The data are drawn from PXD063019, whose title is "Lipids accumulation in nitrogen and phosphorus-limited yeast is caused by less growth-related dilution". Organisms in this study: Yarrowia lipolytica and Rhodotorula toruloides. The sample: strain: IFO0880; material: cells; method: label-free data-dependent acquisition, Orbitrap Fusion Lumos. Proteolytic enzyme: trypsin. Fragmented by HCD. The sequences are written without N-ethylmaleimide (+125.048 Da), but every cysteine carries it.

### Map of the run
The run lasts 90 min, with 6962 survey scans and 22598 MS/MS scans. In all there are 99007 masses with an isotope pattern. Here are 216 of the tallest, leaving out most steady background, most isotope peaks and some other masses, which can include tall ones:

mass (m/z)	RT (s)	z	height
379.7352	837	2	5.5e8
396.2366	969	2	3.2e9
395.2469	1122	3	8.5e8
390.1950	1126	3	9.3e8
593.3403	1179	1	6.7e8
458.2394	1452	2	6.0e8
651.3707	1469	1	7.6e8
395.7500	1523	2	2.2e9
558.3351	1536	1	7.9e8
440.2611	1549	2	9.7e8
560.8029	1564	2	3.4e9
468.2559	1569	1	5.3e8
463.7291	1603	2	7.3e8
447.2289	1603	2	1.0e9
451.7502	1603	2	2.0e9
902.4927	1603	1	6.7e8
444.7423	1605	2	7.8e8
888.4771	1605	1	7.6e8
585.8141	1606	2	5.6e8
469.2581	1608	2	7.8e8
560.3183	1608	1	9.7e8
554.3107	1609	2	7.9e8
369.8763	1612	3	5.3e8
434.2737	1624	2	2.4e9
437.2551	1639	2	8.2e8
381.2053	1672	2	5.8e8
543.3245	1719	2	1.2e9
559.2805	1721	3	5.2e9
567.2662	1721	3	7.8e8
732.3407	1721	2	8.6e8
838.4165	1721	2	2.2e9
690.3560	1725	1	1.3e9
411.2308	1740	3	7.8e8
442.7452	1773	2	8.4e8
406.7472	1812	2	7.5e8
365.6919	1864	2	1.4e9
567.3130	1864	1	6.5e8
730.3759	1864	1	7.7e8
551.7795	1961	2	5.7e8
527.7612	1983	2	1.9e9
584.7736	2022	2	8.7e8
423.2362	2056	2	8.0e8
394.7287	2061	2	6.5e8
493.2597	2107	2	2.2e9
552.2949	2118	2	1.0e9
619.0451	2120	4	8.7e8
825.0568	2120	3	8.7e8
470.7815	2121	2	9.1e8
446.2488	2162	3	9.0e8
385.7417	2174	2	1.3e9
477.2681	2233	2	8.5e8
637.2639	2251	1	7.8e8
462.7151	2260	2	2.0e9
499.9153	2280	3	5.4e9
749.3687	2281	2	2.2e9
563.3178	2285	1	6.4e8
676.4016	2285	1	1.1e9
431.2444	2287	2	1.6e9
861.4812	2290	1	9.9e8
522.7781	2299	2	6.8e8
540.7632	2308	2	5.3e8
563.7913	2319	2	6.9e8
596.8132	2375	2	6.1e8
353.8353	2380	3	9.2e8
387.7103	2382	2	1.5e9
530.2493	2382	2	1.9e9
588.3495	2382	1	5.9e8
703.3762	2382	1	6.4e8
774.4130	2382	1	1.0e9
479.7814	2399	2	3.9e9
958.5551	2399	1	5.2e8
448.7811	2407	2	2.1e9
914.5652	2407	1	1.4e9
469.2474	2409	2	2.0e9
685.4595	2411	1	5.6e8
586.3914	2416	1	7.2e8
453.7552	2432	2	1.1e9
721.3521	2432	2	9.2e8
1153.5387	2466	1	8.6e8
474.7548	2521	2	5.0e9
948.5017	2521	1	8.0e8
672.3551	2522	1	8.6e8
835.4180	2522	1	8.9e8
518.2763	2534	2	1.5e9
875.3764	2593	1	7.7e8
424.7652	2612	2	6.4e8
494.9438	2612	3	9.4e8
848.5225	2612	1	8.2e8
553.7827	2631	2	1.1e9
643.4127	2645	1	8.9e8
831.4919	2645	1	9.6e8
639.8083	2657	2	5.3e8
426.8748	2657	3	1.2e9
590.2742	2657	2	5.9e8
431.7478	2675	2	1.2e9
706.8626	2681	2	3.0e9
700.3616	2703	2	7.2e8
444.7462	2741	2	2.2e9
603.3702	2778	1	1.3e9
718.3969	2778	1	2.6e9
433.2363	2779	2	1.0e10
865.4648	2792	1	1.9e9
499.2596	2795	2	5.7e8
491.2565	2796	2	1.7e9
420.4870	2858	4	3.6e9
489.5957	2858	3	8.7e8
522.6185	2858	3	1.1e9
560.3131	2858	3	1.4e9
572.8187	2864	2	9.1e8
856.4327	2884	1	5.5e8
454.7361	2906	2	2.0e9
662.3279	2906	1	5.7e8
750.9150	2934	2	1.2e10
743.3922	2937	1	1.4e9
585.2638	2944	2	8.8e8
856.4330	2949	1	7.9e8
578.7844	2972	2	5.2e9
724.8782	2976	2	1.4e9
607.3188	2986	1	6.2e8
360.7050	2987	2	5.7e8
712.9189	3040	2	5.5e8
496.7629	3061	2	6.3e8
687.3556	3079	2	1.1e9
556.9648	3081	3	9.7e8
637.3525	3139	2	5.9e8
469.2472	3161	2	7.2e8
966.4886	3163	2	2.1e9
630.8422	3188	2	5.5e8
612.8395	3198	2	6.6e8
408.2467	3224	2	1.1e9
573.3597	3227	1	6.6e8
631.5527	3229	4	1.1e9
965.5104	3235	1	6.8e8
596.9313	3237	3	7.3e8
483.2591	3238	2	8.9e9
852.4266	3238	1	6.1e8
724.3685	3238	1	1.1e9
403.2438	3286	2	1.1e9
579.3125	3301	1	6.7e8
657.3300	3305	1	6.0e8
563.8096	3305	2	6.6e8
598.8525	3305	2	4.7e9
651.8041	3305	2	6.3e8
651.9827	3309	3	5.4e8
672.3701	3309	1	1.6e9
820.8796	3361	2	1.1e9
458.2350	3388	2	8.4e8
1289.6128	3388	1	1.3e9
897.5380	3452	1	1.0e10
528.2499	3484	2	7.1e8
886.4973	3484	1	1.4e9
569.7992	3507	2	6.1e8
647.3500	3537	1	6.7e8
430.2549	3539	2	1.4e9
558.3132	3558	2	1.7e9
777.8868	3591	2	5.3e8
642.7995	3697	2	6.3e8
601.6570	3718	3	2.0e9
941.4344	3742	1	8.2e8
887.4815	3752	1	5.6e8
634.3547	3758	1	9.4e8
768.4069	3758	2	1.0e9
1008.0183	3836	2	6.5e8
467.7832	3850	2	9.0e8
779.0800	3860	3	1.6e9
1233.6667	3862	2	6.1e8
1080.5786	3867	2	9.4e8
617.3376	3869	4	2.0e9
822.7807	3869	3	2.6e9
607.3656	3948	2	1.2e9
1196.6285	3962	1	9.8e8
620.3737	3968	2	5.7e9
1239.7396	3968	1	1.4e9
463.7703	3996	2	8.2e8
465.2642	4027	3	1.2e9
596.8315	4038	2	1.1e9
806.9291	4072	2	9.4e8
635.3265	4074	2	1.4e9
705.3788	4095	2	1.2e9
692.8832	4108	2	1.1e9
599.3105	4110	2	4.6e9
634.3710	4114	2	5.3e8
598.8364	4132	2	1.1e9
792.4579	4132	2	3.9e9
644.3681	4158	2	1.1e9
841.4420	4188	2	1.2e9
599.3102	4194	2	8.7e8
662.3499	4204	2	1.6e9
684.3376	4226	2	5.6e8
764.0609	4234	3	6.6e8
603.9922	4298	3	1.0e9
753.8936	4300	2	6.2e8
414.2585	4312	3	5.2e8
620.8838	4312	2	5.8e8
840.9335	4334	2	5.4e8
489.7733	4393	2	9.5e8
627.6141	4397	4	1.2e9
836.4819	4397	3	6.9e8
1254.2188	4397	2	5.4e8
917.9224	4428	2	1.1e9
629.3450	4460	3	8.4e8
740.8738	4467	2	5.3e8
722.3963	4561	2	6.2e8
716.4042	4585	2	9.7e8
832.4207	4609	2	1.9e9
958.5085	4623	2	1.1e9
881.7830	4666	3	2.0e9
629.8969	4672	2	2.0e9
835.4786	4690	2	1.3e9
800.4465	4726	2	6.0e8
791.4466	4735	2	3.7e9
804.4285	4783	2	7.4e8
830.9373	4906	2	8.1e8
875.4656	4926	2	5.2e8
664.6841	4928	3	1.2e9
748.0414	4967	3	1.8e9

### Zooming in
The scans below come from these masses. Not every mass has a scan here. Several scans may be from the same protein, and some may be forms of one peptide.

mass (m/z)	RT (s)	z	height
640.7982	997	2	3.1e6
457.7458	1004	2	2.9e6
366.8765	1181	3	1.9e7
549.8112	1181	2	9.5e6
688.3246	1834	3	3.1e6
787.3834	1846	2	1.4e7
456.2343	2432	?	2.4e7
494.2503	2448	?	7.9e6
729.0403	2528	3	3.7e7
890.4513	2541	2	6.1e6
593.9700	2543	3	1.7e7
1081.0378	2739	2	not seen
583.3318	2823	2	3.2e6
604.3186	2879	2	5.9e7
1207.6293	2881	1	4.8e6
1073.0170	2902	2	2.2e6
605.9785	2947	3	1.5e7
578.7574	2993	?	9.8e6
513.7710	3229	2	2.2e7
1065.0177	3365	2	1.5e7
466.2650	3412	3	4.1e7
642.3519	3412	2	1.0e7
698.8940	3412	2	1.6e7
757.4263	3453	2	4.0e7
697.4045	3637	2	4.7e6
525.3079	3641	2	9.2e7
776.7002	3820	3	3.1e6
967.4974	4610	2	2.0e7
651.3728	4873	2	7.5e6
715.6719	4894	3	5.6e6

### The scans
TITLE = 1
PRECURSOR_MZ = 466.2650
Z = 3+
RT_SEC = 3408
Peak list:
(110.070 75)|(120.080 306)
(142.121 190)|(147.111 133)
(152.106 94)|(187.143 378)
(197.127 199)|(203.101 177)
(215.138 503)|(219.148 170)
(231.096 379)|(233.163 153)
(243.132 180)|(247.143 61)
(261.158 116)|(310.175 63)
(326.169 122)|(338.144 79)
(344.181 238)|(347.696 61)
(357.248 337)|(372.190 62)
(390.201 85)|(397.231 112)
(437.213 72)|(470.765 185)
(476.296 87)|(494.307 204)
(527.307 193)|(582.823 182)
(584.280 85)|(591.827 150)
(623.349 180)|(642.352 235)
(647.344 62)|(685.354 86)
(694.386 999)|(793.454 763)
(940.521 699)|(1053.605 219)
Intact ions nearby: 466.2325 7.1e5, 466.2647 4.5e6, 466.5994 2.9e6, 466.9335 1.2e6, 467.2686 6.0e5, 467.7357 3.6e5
Peak labels: 147.111 [y(1) +K], 357.248 [y(3) +PI], 494.307 [y(4) +H], 623.349 [y(5) +E], 694.386 [y(6) +A], 347.696 [y(6)++], 793.454 [y(7) +V], 397.231 [y(7)++], 940.521 [y(8) +F], 470.765 [y(8)++], 1053.605 [y(9) +L], 527.307 [y(9)++], 591.827 [y(10)++ +E], 642.352 [y(11)++ +T], 215.138 [b(2) +LT], 344.181 [b(3) +E], 476.296 [y(4)-H2O], 582.823 [y(10)-H2O++], 197.127 [b(2)-H2O], 326.169 [b(3)-H2O], 187.143 [a(2)], 203.101 [internal TE-CO], 219.148 [internal FV-CO], 231.096 [internal TE], 233.163 [internal LF-CO], 243.132 [internal EL], 247.143 [internal FV], 261.158 [internal LF], 338.144 [internal AEH], 372.190 [internal ELF-H2O], 390.201 [internal ELF], 437.213 [internal VAEH], 110.070 [immonium H], 120.080 [immonium F]
What it could be:
- LTELFVAEHPIK, 99%

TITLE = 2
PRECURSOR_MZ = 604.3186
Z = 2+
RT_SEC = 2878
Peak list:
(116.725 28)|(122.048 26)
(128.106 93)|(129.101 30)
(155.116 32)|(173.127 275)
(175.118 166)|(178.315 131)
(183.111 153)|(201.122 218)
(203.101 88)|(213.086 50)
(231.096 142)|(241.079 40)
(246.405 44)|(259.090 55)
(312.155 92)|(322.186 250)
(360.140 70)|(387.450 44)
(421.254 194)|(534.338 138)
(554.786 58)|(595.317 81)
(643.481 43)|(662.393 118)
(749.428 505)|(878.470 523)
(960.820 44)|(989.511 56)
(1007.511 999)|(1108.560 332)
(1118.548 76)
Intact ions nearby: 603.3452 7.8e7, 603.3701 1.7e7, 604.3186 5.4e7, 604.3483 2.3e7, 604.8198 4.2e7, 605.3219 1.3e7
Peak labels: 175.118 [y(1) +R], 322.186 [y(2) +F], 421.254 [y(3) +V], 534.338 [y(4) +L], 662.393 [y(5) +Q], 749.428 [y(6) +S], 878.470 [y(7) +E], 1007.511 [y(8) +E], 1108.560 [y(9) +T], 554.786 [y(9)++], 201.122 [b(2) +VT], 183.111 [b(2)-H2O], 312.155 [b(3)-H2O], 173.127 [a(2)], 595.317 [parent-H2O++], 203.101 [internal TE-CO], 213.086 [internal TE-H2O], 231.096 [internal TE], 241.079 [internal EE-H2O], 259.090 [internal EE], 360.140 [internal TEE]
What it could be:
- VTEESQLVFR, 99%

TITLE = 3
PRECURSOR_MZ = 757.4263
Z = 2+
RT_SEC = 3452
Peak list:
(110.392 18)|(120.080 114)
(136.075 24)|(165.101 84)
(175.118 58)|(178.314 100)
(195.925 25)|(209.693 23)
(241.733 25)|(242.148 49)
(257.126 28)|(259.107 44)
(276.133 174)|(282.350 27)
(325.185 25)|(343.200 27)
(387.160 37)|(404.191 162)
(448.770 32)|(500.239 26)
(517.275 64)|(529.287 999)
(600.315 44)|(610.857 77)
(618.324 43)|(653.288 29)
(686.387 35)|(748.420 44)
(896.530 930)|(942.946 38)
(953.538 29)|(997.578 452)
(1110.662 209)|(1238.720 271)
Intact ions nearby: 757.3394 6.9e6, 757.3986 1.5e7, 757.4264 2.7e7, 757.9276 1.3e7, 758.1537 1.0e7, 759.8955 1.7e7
Peak labels: 175.118 [y(1) +R], 686.387 [y(6)], 896.530 [y(8) +PI], 448.770 [y(8)++], 997.578 [y(9) +T], 1110.662 [y(10) +L], 1238.720 [y(11) +Q], 276.133 [b(2) +FQ], 404.191 [b(3) +Q], 517.275 [b(4) +L], 618.324 [b(5) +T], 610.857 [y(11)-H2O++], 259.107 [b(2)-NH3], 600.315 [b(5)-H2O], 748.420 [parent-H2O++], 242.148 [internal QL], 257.126 [internal QQ], 120.080 [immonium F]
What it could be:
- FQQLTPIQQAAIR, 99%

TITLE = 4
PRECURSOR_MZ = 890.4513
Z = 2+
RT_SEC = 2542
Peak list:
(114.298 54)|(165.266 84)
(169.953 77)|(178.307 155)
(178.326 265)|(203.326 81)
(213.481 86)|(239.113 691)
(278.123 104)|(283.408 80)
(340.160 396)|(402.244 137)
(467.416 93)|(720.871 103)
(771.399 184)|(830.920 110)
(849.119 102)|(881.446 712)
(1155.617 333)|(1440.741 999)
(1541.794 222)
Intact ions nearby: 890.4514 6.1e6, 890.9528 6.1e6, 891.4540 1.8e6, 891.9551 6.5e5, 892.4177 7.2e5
Peak labels: 402.244 [y(3) +NLR], 1155.617 [y(11)], 1440.741 [y(14) +PST], 720.871 [y(14)++], 1541.794 [y(15) +T], 771.399 [y(15)++], 239.113 [b(2) +TH], 340.160 [b(3) +T], 830.920 [y(16)-H2O++], 881.446 [parent-H2O++]
What it could be:
- THTPSTPSQAAALDNLR, 90%

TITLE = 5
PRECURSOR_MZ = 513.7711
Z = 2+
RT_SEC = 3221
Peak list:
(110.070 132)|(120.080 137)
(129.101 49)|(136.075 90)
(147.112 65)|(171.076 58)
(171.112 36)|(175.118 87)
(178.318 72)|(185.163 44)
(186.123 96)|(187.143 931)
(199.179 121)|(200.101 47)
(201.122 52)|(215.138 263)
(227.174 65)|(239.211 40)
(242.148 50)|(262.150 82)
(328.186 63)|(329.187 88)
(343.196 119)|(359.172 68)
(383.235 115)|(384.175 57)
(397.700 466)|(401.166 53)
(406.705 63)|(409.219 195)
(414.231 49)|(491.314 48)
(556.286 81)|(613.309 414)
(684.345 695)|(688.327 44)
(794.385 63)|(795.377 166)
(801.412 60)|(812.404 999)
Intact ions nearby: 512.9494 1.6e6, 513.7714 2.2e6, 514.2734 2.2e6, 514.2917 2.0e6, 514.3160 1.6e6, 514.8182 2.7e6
Peak labels: 175.118 [y(1) +R], 262.150 [y(2) +S], 409.219 [y(3) +F], 556.286 [y(4) +F], 613.309 [y(5) +G], 684.345 [y(6) +A], 812.404 [y(7) +Q], 406.705 [y(7)++], 215.138 [b(2) +TL], 343.196 [b(3) +Q], 414.231 [b(4) +A], 794.385 [y(7)-H2O], 795.377 [y(7)-NH3], 397.700 [y(7)-H2O++], 187.143 [a(2)], 200.101 [internal QA], 242.148 [internal LQ], 120.080 [immonium F]
What it could be:
- TLQAGFFSR, 99%

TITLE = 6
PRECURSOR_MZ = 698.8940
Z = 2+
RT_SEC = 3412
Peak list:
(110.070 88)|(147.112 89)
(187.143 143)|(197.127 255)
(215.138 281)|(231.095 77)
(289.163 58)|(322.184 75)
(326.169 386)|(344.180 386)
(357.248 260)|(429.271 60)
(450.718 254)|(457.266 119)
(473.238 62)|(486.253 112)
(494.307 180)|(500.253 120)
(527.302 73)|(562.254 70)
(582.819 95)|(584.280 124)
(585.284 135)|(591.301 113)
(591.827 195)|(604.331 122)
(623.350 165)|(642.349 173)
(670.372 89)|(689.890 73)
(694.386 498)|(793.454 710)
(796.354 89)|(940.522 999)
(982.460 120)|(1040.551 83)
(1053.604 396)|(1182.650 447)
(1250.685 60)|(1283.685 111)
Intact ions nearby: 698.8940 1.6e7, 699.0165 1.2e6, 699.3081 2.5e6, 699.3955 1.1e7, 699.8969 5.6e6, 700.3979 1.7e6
Same neutral mass as scan 1, in a different charge state and at about the same time. Recurring here: scan 1's y(5), y(6), y(7), y(8), y(9), y(9)++, y(10)++ and y(11)++.
Peak labels: 147.112 [y(1) +K], 357.248 [y(3) +PI], 494.307 [y(4) +H], 623.350 [y(5) +E], 694.386 [y(6) +A], 793.454 [y(7) +V], 940.522 [y(8) +F], 1053.604 [y(9) +L], 527.302 [y(9)++], 1182.650 [y(10) +E], 591.827 [y(10)++], 1283.685 [y(11) +T], 642.349 [y(11)++], 215.138 [b(2) +LT], 344.180 [b(3) +E], 457.266 [b(4) +L], 604.331 [b(5) +F], 1250.685 [b(11)], 582.819 [y(10)-H2O++], 197.127 [b(2)-H2O], 326.169 [b(3)-H2O], 187.143 [a(2)], 429.271 [a(4)], 689.890 [parent-H2O++], 231.095 [internal TE], 110.070 [immonium H]
What it could be:
- LTELFVAEHPIK, 99%

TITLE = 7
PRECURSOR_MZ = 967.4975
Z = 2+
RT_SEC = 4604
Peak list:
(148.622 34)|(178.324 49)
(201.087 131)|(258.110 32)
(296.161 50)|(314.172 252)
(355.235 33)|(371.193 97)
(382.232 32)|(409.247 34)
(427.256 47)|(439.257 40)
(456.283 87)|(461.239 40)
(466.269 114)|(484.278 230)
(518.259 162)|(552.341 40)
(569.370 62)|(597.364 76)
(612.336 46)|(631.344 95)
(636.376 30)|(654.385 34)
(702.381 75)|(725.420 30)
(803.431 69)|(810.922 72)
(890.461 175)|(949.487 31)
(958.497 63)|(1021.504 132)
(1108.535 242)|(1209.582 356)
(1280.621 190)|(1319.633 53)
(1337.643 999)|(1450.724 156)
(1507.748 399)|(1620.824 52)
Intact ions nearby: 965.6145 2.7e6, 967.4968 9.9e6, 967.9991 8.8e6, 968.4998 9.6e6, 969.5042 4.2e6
Peak labels: 461.239 [y(5)], 518.259 [y(6) +G], 631.344 [y(7) +L], 702.381 [y(8) +A], 803.431 [y(9) +T], 890.461 [y(10) +S], 1021.504 [y(11) +M], 1108.535 [y(12) +S], 1209.582 [y(13) +T], 1280.621 [y(14) +A], 1337.643 [y(15) +G], 1450.724 [y(16) +I], 1507.748 [y(17) +G], 1620.824 [y(18) +L], 810.922 [y(18)++], 201.087 [b(2) +EA], 314.172 [b(3) +L], 427.256 [b(4) +L], 484.278 [b(5) +G], 597.364 [b(6) +I], 654.385 [b(7) +G], 725.420 [b(8) +A], 1319.633 [y(15)-H2O], 296.161 [b(3)-H2O], 409.247 [b(4)-H2O], 466.269 [b(5)-H2O], 636.376 [b(7)-H2O], 456.283 [a(5)], 569.370 [a(6)], 958.497 [parent-H2O++], 258.110 [internal DAA], 355.235 [internal ALLG]
What it could be:
- EALLGIGATSMSTALGGDAAK, 99%

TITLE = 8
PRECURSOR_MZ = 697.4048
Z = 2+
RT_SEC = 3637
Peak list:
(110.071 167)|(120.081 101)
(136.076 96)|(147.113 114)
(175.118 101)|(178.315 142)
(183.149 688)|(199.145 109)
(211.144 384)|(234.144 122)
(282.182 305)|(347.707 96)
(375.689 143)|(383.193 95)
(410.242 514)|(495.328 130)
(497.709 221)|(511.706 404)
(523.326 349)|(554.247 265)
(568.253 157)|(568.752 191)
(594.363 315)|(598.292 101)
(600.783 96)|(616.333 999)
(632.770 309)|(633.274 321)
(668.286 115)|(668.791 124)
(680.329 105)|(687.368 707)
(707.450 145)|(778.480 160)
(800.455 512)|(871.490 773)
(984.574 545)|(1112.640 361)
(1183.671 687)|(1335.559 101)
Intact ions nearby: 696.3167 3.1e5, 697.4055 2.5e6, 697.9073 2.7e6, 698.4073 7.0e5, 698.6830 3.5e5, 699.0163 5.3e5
Peak labels: 147.113 [y(1) +K], 234.144 [y(2) +S], 616.333 [y(6)], 687.368 [y(7) +A], 800.455 [y(8) +L], 871.490 [y(9) +A], 984.574 [y(10) +L], 1112.640 [y(11) +Q], 1183.671 [y(12) +A], 211.144 [b(2) +PI], 282.182 [b(3) +A], 410.242 [b(4) +Q], 523.326 [b(5) +L], 594.363 [b(6) +A], 707.450 [b(7) +L], 778.480 [b(8) +A], 183.149 [a(2)], 495.328 [a(5)], 383.193 [internal PGEV]
What it could be:
- PIAQLALAPGEVSK, 99%

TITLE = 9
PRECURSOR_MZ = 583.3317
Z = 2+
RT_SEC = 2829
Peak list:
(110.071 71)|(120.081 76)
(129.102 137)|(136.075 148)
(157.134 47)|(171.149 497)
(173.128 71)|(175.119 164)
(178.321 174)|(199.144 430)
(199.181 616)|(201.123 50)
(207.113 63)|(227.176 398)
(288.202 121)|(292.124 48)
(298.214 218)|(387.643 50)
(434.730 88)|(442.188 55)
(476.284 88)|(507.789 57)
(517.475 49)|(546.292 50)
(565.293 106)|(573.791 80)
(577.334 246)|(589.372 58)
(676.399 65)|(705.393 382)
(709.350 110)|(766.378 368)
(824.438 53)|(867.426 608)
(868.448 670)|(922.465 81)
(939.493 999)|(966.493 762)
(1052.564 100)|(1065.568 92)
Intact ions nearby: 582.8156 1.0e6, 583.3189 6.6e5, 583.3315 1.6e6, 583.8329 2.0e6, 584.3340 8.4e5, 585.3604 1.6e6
Peak labels: 175.119 [y(1) +R], 288.202 [y(2) +L], 476.284 [y(4) +TS], 577.334 [y(5) +T], 705.393 [y(6) +Q], 868.448 [y(7) +Y], 434.730 [y(7)++], 939.493 [y(8) +A], 1052.564 [y(9) +L], 227.176 [b(2) +LL], 298.214 [b(3) +A], 922.465 [y(8)-NH3], 199.181 [a(2)], 173.128 [internal SL-CO], 201.123 [internal SL], 136.075 [immonium Y]
What it could be:
- LLAYQTTSLR, 99%

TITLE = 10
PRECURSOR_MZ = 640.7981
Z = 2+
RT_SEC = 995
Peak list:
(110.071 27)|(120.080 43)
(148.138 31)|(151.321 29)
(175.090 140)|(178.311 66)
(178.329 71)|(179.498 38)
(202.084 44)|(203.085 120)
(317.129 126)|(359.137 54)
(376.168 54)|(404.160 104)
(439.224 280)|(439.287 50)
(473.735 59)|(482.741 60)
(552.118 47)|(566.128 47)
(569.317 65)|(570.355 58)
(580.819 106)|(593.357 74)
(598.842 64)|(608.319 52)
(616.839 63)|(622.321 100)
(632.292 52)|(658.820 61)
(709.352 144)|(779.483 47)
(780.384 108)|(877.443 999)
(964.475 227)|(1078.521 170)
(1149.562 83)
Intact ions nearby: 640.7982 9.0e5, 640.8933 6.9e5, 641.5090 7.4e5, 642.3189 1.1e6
Peak labels: 622.321 [y(6)], 709.352 [y(7) +S], 780.384 [y(8) +A], 877.443 [y(9) +P], 439.224 [y(9)++], 964.475 [y(10) +S], 482.741 [y(10)++], 1078.521 [y(11) +N], 1149.562 [y(12) +A], 203.085 [b(2) +MA], 317.129 [b(3) +N], 404.160 [b(4) +S], 473.735 [y(10)-H2O++], 175.090 [a(2)], 376.168 [a(4)], 632.292 [parent-NH3++], 202.084 [internal NS]
What it could be:
- MANSPASSTATSR, 99%

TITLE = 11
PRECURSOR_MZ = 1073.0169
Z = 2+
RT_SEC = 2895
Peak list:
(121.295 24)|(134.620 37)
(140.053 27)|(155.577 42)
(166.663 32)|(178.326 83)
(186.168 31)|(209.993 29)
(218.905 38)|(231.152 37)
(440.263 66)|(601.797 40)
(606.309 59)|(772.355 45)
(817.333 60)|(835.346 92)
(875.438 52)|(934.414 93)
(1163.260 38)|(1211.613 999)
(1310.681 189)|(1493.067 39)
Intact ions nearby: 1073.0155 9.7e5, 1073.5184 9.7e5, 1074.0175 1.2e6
Peak labels: 440.263 [y(4)], 875.438 [y(9)], 1211.613 [y(13)], 606.309 [y(13)++], 1310.681 [y(14) +V], 835.346 [b(8)], 934.414 [b(9) +V], 817.333 [b(8)-H2O]
What it could be:
- GVTM[+15.9949]SDEVVPPAAGGSAYPPAR, 60%

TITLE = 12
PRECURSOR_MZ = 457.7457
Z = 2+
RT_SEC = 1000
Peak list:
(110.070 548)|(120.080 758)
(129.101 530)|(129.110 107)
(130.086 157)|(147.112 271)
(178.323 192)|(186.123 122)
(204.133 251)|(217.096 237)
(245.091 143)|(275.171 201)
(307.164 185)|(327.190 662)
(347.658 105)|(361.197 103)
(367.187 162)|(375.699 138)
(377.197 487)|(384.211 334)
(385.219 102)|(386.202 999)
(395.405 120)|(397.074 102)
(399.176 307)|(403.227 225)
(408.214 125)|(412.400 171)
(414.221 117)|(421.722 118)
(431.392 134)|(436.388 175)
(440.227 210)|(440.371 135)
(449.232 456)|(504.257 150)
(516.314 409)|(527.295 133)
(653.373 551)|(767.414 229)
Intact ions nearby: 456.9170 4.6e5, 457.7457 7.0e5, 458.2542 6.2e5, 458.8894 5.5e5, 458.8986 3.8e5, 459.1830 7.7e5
Peak labels: 147.112 [y(1) +K], 204.133 [y(2) +G], 275.171 [y(3) +A], 403.227 [y(4) +Q], 516.314 [y(5) +L], 653.373 [y(6) +H], 327.190 [y(6)++], 767.414 [y(7) +N], 384.211 [y(7)++], 399.176 [b(3) +FNH], 129.101 [y(1)-H2O], 130.086 [y(1)-NH3], 186.123 [y(2)-H2O], 385.219 [y(4)-H2O], 386.202 [y(4)-NH3], 375.699 [y(7)-NH3++], 245.091 [b(2)-NH3], 449.232 [parent-NH3++], 110.070 [immonium H], 120.080 [immonium F]
What it could be:
- FNHLQAGK, 99%

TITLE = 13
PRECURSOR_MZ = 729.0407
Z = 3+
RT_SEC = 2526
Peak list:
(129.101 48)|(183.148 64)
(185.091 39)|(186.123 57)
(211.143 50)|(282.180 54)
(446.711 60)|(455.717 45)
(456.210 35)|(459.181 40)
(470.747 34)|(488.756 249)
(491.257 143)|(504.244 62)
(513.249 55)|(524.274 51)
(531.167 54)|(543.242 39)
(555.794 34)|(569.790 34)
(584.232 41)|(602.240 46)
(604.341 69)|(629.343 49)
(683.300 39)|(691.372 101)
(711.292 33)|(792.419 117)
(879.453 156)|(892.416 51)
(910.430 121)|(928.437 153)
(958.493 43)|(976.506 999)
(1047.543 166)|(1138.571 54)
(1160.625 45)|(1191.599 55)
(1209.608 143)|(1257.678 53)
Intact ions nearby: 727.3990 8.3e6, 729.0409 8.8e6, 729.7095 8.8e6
Peak labels: 491.257 [y(5)], 604.341 [y(6) +L], 691.372 [y(7) +S], 792.419 [y(8) +T], 879.453 [y(9) +S], 976.506 [y(10) +P], 488.756 [y(10)++], 1047.543 [y(11) +A], 524.274 [y(11)++], 1160.625 [y(12) +L], 1257.678 [y(13) +P], 629.343 [y(13)++], 928.437 [b(9)], 513.249 [b(10)++ +P], 1138.571 [b(11) +L], 569.790 [b(11)++], 1209.608 [b(12) +A], 958.493 [y(10)-H2O], 185.091 [b(4)-NH3++], 910.430 [b(9)-H2O], 455.717 [b(9)-H2O++], 456.210 [b(9)-NH3++], 504.244 [b(10)-H2O++], 1191.599 [b(12)-H2O], 183.148 [internal PL-CO], 186.123 [internal GK], 211.143 [internal PL], 282.180 [internal PLA], 543.242 [internal PETQS]
What it could be:
- EAGKPETQSPLAPSTSLGSTAR, 90%

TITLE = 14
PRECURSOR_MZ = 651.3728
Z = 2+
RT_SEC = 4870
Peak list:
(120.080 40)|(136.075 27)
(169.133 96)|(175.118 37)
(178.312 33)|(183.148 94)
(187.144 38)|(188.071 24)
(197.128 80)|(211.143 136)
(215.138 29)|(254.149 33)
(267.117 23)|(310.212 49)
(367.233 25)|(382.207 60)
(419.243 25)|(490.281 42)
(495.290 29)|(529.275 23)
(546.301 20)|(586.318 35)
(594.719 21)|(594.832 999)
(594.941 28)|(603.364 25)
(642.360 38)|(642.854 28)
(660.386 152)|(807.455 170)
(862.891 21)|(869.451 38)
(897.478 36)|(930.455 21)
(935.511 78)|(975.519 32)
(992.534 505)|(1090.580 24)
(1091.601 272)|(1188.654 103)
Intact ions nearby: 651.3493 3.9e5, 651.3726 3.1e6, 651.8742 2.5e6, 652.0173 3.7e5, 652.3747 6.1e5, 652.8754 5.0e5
Peak labels: 175.118 [y(1) +R], 419.243 [y(3) +ML], 490.281 [y(4) +A], 603.364 [y(5) +L], 660.386 [y(6) +G], 807.455 [y(7) +F], 935.511 [y(8) +Q], 992.534 [y(9) +G], 1091.601 [y(10) +V], 546.301 [y(10)++], 1188.654 [y(11) +P], 594.832 [y(11)++], 211.143 [b(2) +IP], 310.212 [b(3) +V], 367.233 [b(4) +G], 495.290 [b(5) +Q], 642.360 [b(6) +F], 586.318 [y(11)-NH3++], 183.148 [a(2)], 642.854 [parent-NH3++], 169.133 [internal PV-CO], 197.128 [internal PV], 254.149 [internal PVG], 382.207 [internal PVGQ], 529.275 [internal PVGQF], 120.080 [immonium F]
What it could be:
- IPVGQFGLAMLR, 99%

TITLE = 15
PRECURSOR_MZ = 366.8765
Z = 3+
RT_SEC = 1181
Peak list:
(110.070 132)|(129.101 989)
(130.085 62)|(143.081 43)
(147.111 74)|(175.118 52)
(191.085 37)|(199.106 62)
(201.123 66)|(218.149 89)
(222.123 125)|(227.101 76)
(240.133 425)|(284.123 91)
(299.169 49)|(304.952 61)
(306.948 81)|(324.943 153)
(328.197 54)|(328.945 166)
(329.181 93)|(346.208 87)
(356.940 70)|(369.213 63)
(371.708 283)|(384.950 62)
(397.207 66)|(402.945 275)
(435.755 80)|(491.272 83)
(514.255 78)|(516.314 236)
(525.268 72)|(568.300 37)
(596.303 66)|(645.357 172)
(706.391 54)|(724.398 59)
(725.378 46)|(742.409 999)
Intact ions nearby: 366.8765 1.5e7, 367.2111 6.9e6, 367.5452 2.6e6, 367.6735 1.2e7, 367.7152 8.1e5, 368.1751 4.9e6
Peak labels: 147.111 [y(1) +K], 218.149 [y(2) +A], 346.208 [y(3) +Q], 516.314 [y(5) +GL], 645.357 [y(6) +E], 742.409 [y(7) +P], 371.708 [y(7)++], 435.755 [y(8)++ +K], 129.101 [y(1)-H2O], 130.085 [y(1)-NH3], 328.197 [y(3)-H2O], 329.181 [y(3)-NH3], 724.398 [y(7)-H2O], 725.378 [y(7)-NH3], 491.272 [y(9)-H2O++], 201.123 [a(2)], 199.106 [internal PE-CO], 227.101 [internal PE], 284.123 [internal PEG], 299.169 [internal GLQ], 397.207 [internal PEGL], 525.268 [internal PEGLQ], 596.303 [internal PEGLQA]
What it could be:
- VEKPEGLQAK, 99%

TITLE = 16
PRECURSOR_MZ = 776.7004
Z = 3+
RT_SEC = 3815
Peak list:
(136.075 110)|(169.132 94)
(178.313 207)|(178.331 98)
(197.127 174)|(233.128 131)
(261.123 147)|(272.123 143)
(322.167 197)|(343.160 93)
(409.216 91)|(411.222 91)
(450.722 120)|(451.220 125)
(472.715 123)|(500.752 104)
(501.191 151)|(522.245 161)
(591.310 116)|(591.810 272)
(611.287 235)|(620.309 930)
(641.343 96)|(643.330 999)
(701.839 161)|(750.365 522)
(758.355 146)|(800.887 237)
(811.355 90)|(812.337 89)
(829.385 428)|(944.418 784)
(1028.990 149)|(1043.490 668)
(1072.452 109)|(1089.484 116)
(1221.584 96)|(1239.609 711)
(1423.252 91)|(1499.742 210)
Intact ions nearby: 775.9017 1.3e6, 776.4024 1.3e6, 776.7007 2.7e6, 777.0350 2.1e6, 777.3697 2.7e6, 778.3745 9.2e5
Peak labels: 409.216 [y(3) +FSR], 643.330 [y(5) +PH], 322.167 [y(5)++], 758.355 [y(6) +D], 944.418 [y(8) +DA], 472.715 [y(8)++], 1043.490 [y(9) +V], 522.245 [y(9)++], 1239.609 [y(11) +PV], 620.309 [y(11)++], 701.839 [y(12)++ +Y], 1499.742 [y(13) +P], 750.365 [y(13)++], 800.887 [y(14)++ +T], 1028.990 [y(18)++], 272.123 [b(3) +DGV], 501.191 [b(5) +ND], 1089.484 [b(10)], 1221.584 [y(11)-H2O], 811.355 [b(8)-H2O], 812.337 [b(8)-NH3], 1072.452 [b(10)-NH3], 169.132 [internal PV-CO], 197.127 [internal PV], 233.128 [internal PY-CO], 261.123 [internal PY], 343.160 [internal NDL], 411.222 [internal PVVD], 136.075 [immonium Y]
What it could be:
- DGVNDLNTPYPVVDADPHFSR, 99%

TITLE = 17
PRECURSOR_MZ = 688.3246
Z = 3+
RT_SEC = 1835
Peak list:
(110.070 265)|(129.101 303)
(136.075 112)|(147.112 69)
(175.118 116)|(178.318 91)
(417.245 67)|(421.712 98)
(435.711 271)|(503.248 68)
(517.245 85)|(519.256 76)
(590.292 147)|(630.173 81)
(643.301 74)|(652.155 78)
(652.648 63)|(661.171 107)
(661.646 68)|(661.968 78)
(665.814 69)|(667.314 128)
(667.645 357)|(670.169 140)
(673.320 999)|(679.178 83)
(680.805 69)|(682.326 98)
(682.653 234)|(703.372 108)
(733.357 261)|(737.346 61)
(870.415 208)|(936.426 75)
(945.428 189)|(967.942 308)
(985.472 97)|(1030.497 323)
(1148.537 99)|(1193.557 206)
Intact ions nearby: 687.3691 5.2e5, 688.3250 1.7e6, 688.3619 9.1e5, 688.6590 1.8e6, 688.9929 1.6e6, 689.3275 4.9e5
Peak labels: 147.112 [y(1) +K], 519.256 [y(5)], 590.292 [y(6) +A], 703.372 [y(7) +L], 665.814 [y(12)++], 967.942 [y(18)++], 733.357 [b(7)], 680.805 [b(12)++], 737.346 [b(13)++ +L], 129.101 [y(1)-H2O], 682.326 [parent-H2O+++], 682.653 [parent-NH3+++], 110.070 [immonium H], 136.075 [immonium Y]
What it could be:
- KGDTVTMH[+15.9949]YH[+15.9949]GTLASNGNK, 35%

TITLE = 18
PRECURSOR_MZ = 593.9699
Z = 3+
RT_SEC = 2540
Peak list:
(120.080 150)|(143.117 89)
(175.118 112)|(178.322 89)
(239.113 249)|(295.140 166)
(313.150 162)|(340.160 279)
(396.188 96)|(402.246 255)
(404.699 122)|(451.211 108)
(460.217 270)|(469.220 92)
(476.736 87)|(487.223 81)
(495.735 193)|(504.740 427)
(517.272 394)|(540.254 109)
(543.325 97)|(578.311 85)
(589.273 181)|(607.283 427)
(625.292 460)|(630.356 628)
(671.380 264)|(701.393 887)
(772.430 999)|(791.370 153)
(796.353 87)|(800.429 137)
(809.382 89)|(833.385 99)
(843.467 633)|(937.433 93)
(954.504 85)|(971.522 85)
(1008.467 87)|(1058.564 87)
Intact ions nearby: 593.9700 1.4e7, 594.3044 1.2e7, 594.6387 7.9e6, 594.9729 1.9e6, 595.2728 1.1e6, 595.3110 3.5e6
Same neutral mass as scan 4, at another charge and at about the same time. Recurring here: that scan's b(2), b(3) and y(3).
Peak labels: 175.118 [y(1) +R], 402.246 [y(3) +NL], 517.272 [y(4) +D], 630.356 [y(5) +L], 701.393 [y(6) +A], 772.430 [y(7) +A], 843.467 [y(8) +A], 971.522 [y(9) +Q], 1058.564 [y(10) +S], 578.311 [y(11)++ +P], 239.113 [b(2) +TH], 340.160 [b(3) +T], 625.292 [b(6) +PST], 313.150 [b(6)++], 809.382 [b(8) +PS], 937.433 [b(9) +Q], 469.220 [b(9)++], 1008.467 [b(10) +A], 504.740 [b(10)++], 540.254 [b(11)++ +A], 954.504 [y(9)-NH3], 607.283 [b(6)-H2O], 791.370 [b(8)-H2O], 396.188 [b(8)-H2O++], 460.217 [b(9)-H2O++], 495.735 [b(10)-H2O++]
What it could be:
- THTPSTPSQAAALDNLR, 99%

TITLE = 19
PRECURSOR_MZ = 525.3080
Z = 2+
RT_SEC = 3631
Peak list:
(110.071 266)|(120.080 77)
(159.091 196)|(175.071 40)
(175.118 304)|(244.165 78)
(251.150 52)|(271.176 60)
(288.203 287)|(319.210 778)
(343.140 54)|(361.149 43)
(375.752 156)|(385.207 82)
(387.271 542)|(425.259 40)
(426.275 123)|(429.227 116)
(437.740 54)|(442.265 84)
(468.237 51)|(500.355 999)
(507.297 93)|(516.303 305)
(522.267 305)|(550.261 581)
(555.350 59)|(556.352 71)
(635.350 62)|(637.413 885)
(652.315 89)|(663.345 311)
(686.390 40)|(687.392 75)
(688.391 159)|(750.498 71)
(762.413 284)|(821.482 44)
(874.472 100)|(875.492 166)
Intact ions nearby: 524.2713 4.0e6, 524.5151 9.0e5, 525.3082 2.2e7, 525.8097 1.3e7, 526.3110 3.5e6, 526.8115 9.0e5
Peak labels: 175.118 [y(1) +R], 288.203 [y(2) +I], 387.271 [y(3) +V], 500.355 [y(4) +L], 550.261 [b(5)], 663.345 [b(6) +L], 762.413 [b(7) +V], 875.492 [b(8) +I], 271.176 [y(2)-NH3], 522.267 [a(5)], 635.350 [a(6)], 516.303 [parent-H2O++], 110.071 [immonium H]
What it could be:
- HSPDLLVIR, 90%
Further peaks fit a co-eluting peptide: SSWMIPTPK [z=2] - 175.071 [b(2)], 244.165 [y(2)], 361.149 [b(3)], 442.265 [y(4)], 555.350 [y(5)], 686.390 [y(6)]

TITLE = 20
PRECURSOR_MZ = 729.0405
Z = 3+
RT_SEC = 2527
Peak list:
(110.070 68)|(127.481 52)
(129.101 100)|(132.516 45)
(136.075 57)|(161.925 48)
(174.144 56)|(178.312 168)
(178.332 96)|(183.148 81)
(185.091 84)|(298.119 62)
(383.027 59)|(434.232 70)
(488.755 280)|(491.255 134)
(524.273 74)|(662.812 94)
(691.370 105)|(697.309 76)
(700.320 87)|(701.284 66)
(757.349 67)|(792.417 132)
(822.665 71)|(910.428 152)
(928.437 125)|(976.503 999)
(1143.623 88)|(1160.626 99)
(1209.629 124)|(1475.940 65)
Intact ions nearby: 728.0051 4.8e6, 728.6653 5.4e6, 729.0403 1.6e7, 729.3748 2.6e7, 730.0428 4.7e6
The same precursor as scan 13 and at about the same time. Recurring here: that scan's b(9), y(5), y(7), y(8), y(10), y(10)++, y(11)++ and y(12).
Peak labels: 434.232 [y(4)], 491.255 [y(5) +G], 691.370 [y(7) +SL], 792.417 [y(8) +T], 976.503 [y(10) +PS], 488.755 [y(10)++], 524.273 [y(11)++ +A], 1160.626 [y(12) +L], 928.437 [b(9)], 185.091 [b(4)-NH3++], 910.428 [b(9)-H2O]
What it could be:
- EAGKPETQSPLAPSTSLGSTAR, 90%

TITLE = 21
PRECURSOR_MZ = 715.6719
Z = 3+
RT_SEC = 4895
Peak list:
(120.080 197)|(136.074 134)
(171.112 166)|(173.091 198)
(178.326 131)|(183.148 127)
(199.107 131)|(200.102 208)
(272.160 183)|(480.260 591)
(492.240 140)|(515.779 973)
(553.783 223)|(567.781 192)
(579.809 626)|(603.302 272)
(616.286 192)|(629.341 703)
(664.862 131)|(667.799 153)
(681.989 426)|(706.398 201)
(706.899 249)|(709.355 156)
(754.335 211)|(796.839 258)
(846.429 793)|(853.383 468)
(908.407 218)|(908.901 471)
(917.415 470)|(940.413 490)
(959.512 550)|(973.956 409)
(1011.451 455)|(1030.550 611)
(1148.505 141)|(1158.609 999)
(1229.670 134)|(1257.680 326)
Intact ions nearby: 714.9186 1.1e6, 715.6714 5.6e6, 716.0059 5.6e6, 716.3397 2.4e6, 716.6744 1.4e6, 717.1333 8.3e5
Peak labels: 492.240 [y(4)], 754.335 [y(6) +FD], 940.413 [y(7) +W], 1011.451 [y(8) +A], 1148.505 [y(9) +H], 667.799 [y(10)++ +W], 796.839 [y(12)++ +EE], 853.383 [y(13)++ +L], 917.415 [y(14)++ +Q], 973.956 [y(15)++ +I], 681.989 [y(16)+++ +P], 199.107 [b(2) +TP], 567.781 [b(9)++], 603.302 [b(10)++ +A], 908.407 [y(14)-H2O++], 908.901 [y(14)-NH3++], 171.112 [a(2)], 120.080 [immonium F]
What it could be:
- TPIQLEEWHAWFDSETR, 99%

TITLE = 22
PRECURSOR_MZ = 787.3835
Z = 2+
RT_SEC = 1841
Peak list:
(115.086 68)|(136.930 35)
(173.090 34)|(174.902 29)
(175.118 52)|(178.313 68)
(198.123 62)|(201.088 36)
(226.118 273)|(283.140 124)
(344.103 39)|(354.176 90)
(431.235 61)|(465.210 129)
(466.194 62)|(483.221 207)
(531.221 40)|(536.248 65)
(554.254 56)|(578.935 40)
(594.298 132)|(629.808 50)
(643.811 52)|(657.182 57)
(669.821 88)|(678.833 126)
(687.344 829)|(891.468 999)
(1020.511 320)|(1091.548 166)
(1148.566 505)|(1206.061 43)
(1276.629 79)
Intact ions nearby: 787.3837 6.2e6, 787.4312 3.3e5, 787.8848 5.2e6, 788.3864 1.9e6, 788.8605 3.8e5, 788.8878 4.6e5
Peak labels: 175.118 [y(1) +R], 431.235 [y(3) +QQ], 594.298 [y(4) +Y], 891.468 [y(7) +PTV], 1020.511 [y(8) +E], 1091.548 [y(9) +A], 1148.566 [y(10) +G], 1276.629 [y(11) +Q], 687.344 [y(12)++ +P], 201.088 [b(2) +EA], 483.221 [b(5) +PQG], 554.254 [b(6) +A], 629.808 [y(11)-H2O++], 678.833 [y(12)-NH3++], 465.210 [b(5)-H2O], 466.194 [b(5)-NH3], 536.248 [b(6)-H2O], 173.090 [a(2)], 198.123 [internal PQ-CO], 226.118 [internal PQ], 283.140 [internal PQG], 354.176 [internal APQG]
What it could be:
- EAPQGAEPTVYQQR, 99%

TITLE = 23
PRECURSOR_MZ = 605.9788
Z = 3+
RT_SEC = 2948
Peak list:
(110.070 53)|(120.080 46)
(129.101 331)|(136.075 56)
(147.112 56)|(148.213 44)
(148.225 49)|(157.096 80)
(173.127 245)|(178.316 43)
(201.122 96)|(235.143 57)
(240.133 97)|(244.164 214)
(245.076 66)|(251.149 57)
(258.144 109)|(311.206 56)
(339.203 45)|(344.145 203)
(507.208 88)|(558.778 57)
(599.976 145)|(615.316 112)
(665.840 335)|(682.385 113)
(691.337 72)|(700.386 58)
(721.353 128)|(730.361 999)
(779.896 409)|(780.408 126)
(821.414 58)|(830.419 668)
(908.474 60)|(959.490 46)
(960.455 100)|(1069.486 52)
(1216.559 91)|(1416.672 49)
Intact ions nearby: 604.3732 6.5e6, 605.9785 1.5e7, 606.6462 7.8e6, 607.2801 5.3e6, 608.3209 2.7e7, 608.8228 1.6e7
Peak labels: 147.112 [y(1) +K], 244.164 [y(2) +P], 691.337 [y(6)], 558.778 [y(10)++], 615.316 [y(11)++ +I], 665.840 [y(12)++ +T], 730.361 [y(13)++ +E], 779.896 [y(14)++ +V], 830.419 [y(15)++ +T], 157.096 [b(2) +GV], 258.144 [b(3) +T], 700.386 [b(7)], 721.353 [y(13)-H2O++], 821.414 [y(15)-H2O++], 240.133 [b(3)-H2O], 339.203 [b(4)-H2O], 129.101 [a(2)], 599.976 [parent-H2O+++], 173.127 [internal VT-CO], 201.122 [internal VT], 120.080 [immonium F]
What it could be:
- GVTVETIRPGDGQN[+0.9840]FPK, 60%
- GVTVETIRPGDGQ[+0.9840]NFPK, 35%
Localization is not certain.

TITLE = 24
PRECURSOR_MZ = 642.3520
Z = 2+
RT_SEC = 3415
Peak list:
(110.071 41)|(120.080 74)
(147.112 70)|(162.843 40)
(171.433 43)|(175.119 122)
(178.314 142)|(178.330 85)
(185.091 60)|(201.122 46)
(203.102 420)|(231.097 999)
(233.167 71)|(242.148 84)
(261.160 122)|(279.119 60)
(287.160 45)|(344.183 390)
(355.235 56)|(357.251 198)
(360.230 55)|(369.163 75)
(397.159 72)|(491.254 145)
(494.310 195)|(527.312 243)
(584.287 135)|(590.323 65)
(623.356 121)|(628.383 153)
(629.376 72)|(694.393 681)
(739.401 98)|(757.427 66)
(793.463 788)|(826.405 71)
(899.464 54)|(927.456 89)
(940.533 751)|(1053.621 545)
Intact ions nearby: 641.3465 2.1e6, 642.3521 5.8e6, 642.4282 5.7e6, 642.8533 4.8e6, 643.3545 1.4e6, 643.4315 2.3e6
Relative to scan 1, this peptide measures about 113.08 Da lighter. The two peak together, so the shorter may have broken off the longer in the ion source. The peaks in common include that scan's y(3), y(4), y(5), y(6), y(7), y(8), y(9) and y(9)++. Moved by the same mass: scan 1's b(3) to 231.097 (b(2) here).
Peak labels: 147.112 [y(1) +K], 357.251 [y(3) +PI], 494.310 [y(4) +H], 623.356 [y(5) +E], 694.393 [y(6) +A], 793.463 [y(7) +V], 940.533 [y(8) +F], 1053.621 [y(9) +L], 527.312 [y(9)++], 231.097 [b(2) +TE], 344.183 [b(3) +L], 491.254 [b(4) +F], 590.323 [b(5) +V], 927.456 [b(8) +AEH], 203.102 [a(2)], 899.464 [a(8)], 233.167 [internal LF-CO], 261.160 [internal LF], 360.230 [internal LFV], 110.071 [immonium H], 120.080 [immonium F]
What it could be:
- TELFVAEHPIK, 99%

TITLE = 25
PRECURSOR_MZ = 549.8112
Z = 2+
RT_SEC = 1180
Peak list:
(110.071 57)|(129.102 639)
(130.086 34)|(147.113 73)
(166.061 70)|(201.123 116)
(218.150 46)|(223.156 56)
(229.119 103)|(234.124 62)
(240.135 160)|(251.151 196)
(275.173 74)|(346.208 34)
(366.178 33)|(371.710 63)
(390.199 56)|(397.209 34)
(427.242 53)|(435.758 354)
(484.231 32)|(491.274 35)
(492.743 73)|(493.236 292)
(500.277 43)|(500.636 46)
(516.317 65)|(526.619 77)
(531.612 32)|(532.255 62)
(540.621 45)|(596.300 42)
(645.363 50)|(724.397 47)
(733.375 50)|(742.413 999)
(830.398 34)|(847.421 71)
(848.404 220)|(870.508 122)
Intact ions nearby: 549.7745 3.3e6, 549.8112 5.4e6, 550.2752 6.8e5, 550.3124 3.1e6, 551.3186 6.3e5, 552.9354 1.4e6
The same neutral mass as scan 15, at another charge and at about the same time. The peaks in common include that scan's y(1), y(2), y(3), y(5), y(6), y(7), y(7)++ and y(8)++.
Peak labels: 147.113 [y(1) +K], 218.150 [y(2) +A], 346.208 [y(3) +Q], 516.317 [y(5) +GL], 645.363 [y(6) +E], 742.413 [y(7) +P], 371.710 [y(7)++], 870.508 [y(8) +K], 435.758 [y(8)++], 500.277 [y(9)++ +E], 229.119 [b(2) +VE], 129.102 [y(1)-H2O], 130.086 [y(1)-NH3], 724.397 [y(7)-H2O], 427.242 [y(8)-NH3++], 491.274 [y(9)-H2O++], 201.123 [a(2)], 397.209 [internal PEGL]
What it could be:
- VEKPEGLQAK, 99%

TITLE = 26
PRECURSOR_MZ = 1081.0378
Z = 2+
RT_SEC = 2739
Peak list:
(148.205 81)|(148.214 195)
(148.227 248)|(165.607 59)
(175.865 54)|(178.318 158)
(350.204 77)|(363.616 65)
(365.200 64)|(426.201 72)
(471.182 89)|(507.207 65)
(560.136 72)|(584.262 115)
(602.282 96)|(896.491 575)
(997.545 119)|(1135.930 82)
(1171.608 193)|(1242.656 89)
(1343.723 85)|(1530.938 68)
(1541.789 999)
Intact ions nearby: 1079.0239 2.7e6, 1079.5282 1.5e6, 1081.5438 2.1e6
Peak labels: 896.491 [y(9)], 997.545 [y(10) +T], 1171.608 [y(12) +SS], 1242.656 [y(13) +A], 1541.789 [y(16) +PTT], 507.207 [b(6)], 602.282 [b(7)-H2O]
What it could be:
- SSSSASLPTTASSTPPANSALAR, 90%

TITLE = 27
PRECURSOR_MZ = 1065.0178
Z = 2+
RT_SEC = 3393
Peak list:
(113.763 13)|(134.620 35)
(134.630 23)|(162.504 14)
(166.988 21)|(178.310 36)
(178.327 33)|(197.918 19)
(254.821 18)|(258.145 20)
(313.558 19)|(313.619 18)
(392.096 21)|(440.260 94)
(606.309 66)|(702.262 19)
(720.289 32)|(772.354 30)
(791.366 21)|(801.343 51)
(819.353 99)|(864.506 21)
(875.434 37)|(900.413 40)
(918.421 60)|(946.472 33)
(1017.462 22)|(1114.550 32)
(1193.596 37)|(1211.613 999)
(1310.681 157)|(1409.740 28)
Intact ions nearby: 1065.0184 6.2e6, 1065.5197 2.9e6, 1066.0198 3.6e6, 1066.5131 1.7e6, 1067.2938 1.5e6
Peak labels: 440.260 [y(4)], 875.434 [y(9)], 946.472 [y(10) +A], 1114.550 [y(12) +PA], 1211.613 [y(13) +P], 606.309 [y(13)++], 1310.681 [y(14) +V], 1409.740 [y(15) +V], 258.145 [b(3) +GVT], 720.289 [b(7)], 819.353 [b(8) +V], 918.421 [b(9) +V], 1193.596 [y(13)-H2O], 801.343 [b(8)-H2O], 900.413 [b(9)-H2O]
What it could be:
- GVTMSDEVVPPAAGGSAYPPAR, 90%

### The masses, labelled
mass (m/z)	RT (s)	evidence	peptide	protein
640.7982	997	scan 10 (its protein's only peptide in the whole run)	MANSPASSTATSR	RHTO0S06e11606g1_1 (A0A061AXG5) (rests on one peptide)
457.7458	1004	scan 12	FNHLQAGK	NudC domain-containing protein 1 (A0A0K3CE39)
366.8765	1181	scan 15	VEKPEGLQAK	Phosphoacetylglucosamine mutase (A0A2T0AD76)
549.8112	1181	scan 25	VEKPEGLQAK	Phosphoacetylglucosamine mutase (A0A2T0AD76)
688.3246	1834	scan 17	KGDTVTMH[+15.9949]YH[+15.9949]GTLASNGNK (only a guess)	peptidylprolyl isomerase (A0A061B4V9), if the peptide is right
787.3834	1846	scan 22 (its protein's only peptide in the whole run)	EAPQGAEPTVYQQR	GAF domain-containing protein (A0A0K3CAH2) (rests on one peptide)
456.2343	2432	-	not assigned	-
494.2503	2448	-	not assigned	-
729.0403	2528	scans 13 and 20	EAGKPETQSPLAPSTSLGSTAR	NudC domain-containing protein 1 (A0A0K3CE39)
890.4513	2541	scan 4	THTPSTPSQAAALDNLR	Phosphoacetylglucosamine mutase (A0A2T0AD76)
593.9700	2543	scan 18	THTPSTPSQAAALDNLR	Phosphoacetylglucosamine mutase (A0A2T0AD76)
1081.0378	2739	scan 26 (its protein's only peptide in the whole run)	SSSSASLPTTASSTPPANSALAR	Uncharacterized protein (A0A0K3C8V5) (rests on one peptide)
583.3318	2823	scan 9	LLAYQTTSLR	BY PROTMAP: gi|472580641|gb|EMS18425.1| NADH:ubiquinone oxidoreductase 21kD subunit [Rhodosporidium toruloides NP11] gi|647397128|emb|CDR39920.1| RHTO0S04e12024g1_1 [Rhodosporidium toruloides] (A0A0K3CJC5)
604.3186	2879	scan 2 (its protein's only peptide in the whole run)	VTEESQLVFR	RHTO0S05e03686g1_1 (A0A061AS99) (rests on one peptide)
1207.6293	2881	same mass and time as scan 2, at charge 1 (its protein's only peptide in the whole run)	VTEESQLVFR	RHTO0S05e03686g1_1 (A0A061AS99) (rests on one peptide)
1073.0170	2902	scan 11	GVTM[+15.9949]SDEVVPPAAGGSAYPPAR (uncertain)	Sodium/calcium exchanger protein-domain containing protein (A0A2T0AHQ4), if the peptide is right
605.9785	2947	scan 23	GVTVETIRPGDGQN[+0.9840]FPK (site uncertain)	peptidylprolyl isomerase (A0A061B4V9)
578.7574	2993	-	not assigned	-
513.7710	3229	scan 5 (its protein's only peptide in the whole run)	TLQAGFFSR	ubiquitinyl hydrolase 1 (A0A0K3C824) (rests on one peptide)
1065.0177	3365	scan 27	GVTMSDEVVPPAAGGSAYPPAR	Sodium/calcium exchanger protein-domain containing protein (A0A2T0AHQ4)
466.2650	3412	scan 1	LTELFVAEHPIK	Sodium/calcium exchanger protein-domain containing protein (A0A2T0AHQ4)
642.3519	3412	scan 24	TELFVAEHPIK	Sodium/calcium exchanger protein-domain containing protein (A0A2T0AHQ4)
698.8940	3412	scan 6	LTELFVAEHPIK	Sodium/calcium exchanger protein-domain containing protein (A0A2T0AHQ4)
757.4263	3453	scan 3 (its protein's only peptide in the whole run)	FQQLTPIQQAAIR	BY PROTMAP: gi|472586955|gb|EMS24454.1| ARID/BRIGHT DNA-binding domain containing protein [Rhodosporidium toruloides NP11] gi|647394861|emb|CDR36095.1| RHTO0S01e14158g1_1 [Rhodosporidium toruloides] (A0A0K3CJ18) (rests on one peptide)
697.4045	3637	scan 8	PIAQLALAPGEVSK	GTPase-activating protein gyp7 (A0A0K3CAK5)
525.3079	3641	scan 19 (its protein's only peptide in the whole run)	HSPDLLVIR	Uncharacterized protein (A0A0K3C955) (rests on one peptide)
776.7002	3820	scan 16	DGVNDLNTPYPVVDADPHFSR	BY PROTMAP: gi|472580641|gb|EMS18425.1| NADH:ubiquinone oxidoreductase 21kD subunit [Rhodosporidium toruloides NP11] gi|647397128|emb|CDR39920.1| RHTO0S04e12024g1_1 [Rhodosporidium toruloides] (A0A0K3CJC5)
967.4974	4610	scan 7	EALLGIGATSMSTALGGDAAK	RHTO0S26e00848g1_1 (A0A061BHC5)
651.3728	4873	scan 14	IPVGQFGLAMLR	RHTO0S26e00848g1_1 (A0A061BHC5)
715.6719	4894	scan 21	TPIQLEEWHAWFDSETR	GTPase-activating protein gyp7 (A0A0K3CAK5)

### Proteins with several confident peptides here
- Scans 1, 6, 24 and 27: 3 peptides of Sodium/calcium exchanger protein-domain containing protein (AAT19DRAFT_8592, A0A2T0AHQ4). These scans cover residues 70-91 and 114-125 of its 544 residues. Scan 11 may belong here too.
- Scans 4, 15, 18 and 25: 2 peptides of Phosphoacetylglucosamine mutase (AAT19DRAFT_12965, A0A2T0AD76). These scans cover residues 395-411 and 476-485 of its 547 residues.
- Scans 7 and 14: 2 peptides of RHTO0S26e00848g1_1 (RHTO0S_26e00848g, A0A061BHC5). These scans cover residues 254-265 and 292-312 of its 463 residues.
- Scans 8 and 21: 2 peptides of GTPase-activating protein gyp7 (FGENESH: predicted gene_3.215, A0A0K3CAK5). These scans cover residues 441-454 and 530-546 of its 918 residues.
- Scans 9 and 16: 2 peptides of BY PROTMAP: gi|472580641|gb|EMS18425.1| NADH:ubiquinone oxidoreductase 21kD subunit [Rhodosporidium toruloides NP11] gi|647397128|emb|CDR39920.1| RHTO0S04e12024g1_1 [Rhodosporidium toruloides] (FGENESH: predicted gene_8.473, A0A0K3CJC5). These scans cover residues 5-25 and 82-91 of its 169 residues.
- Scans 12, 13 and 20: 2 peptides of NudC domain-containing protein 1 (FGENESH: predicted gene_5.604, A0A0K3CE39). These scans cover residues 70-77 and 195-216 of its 700 residues.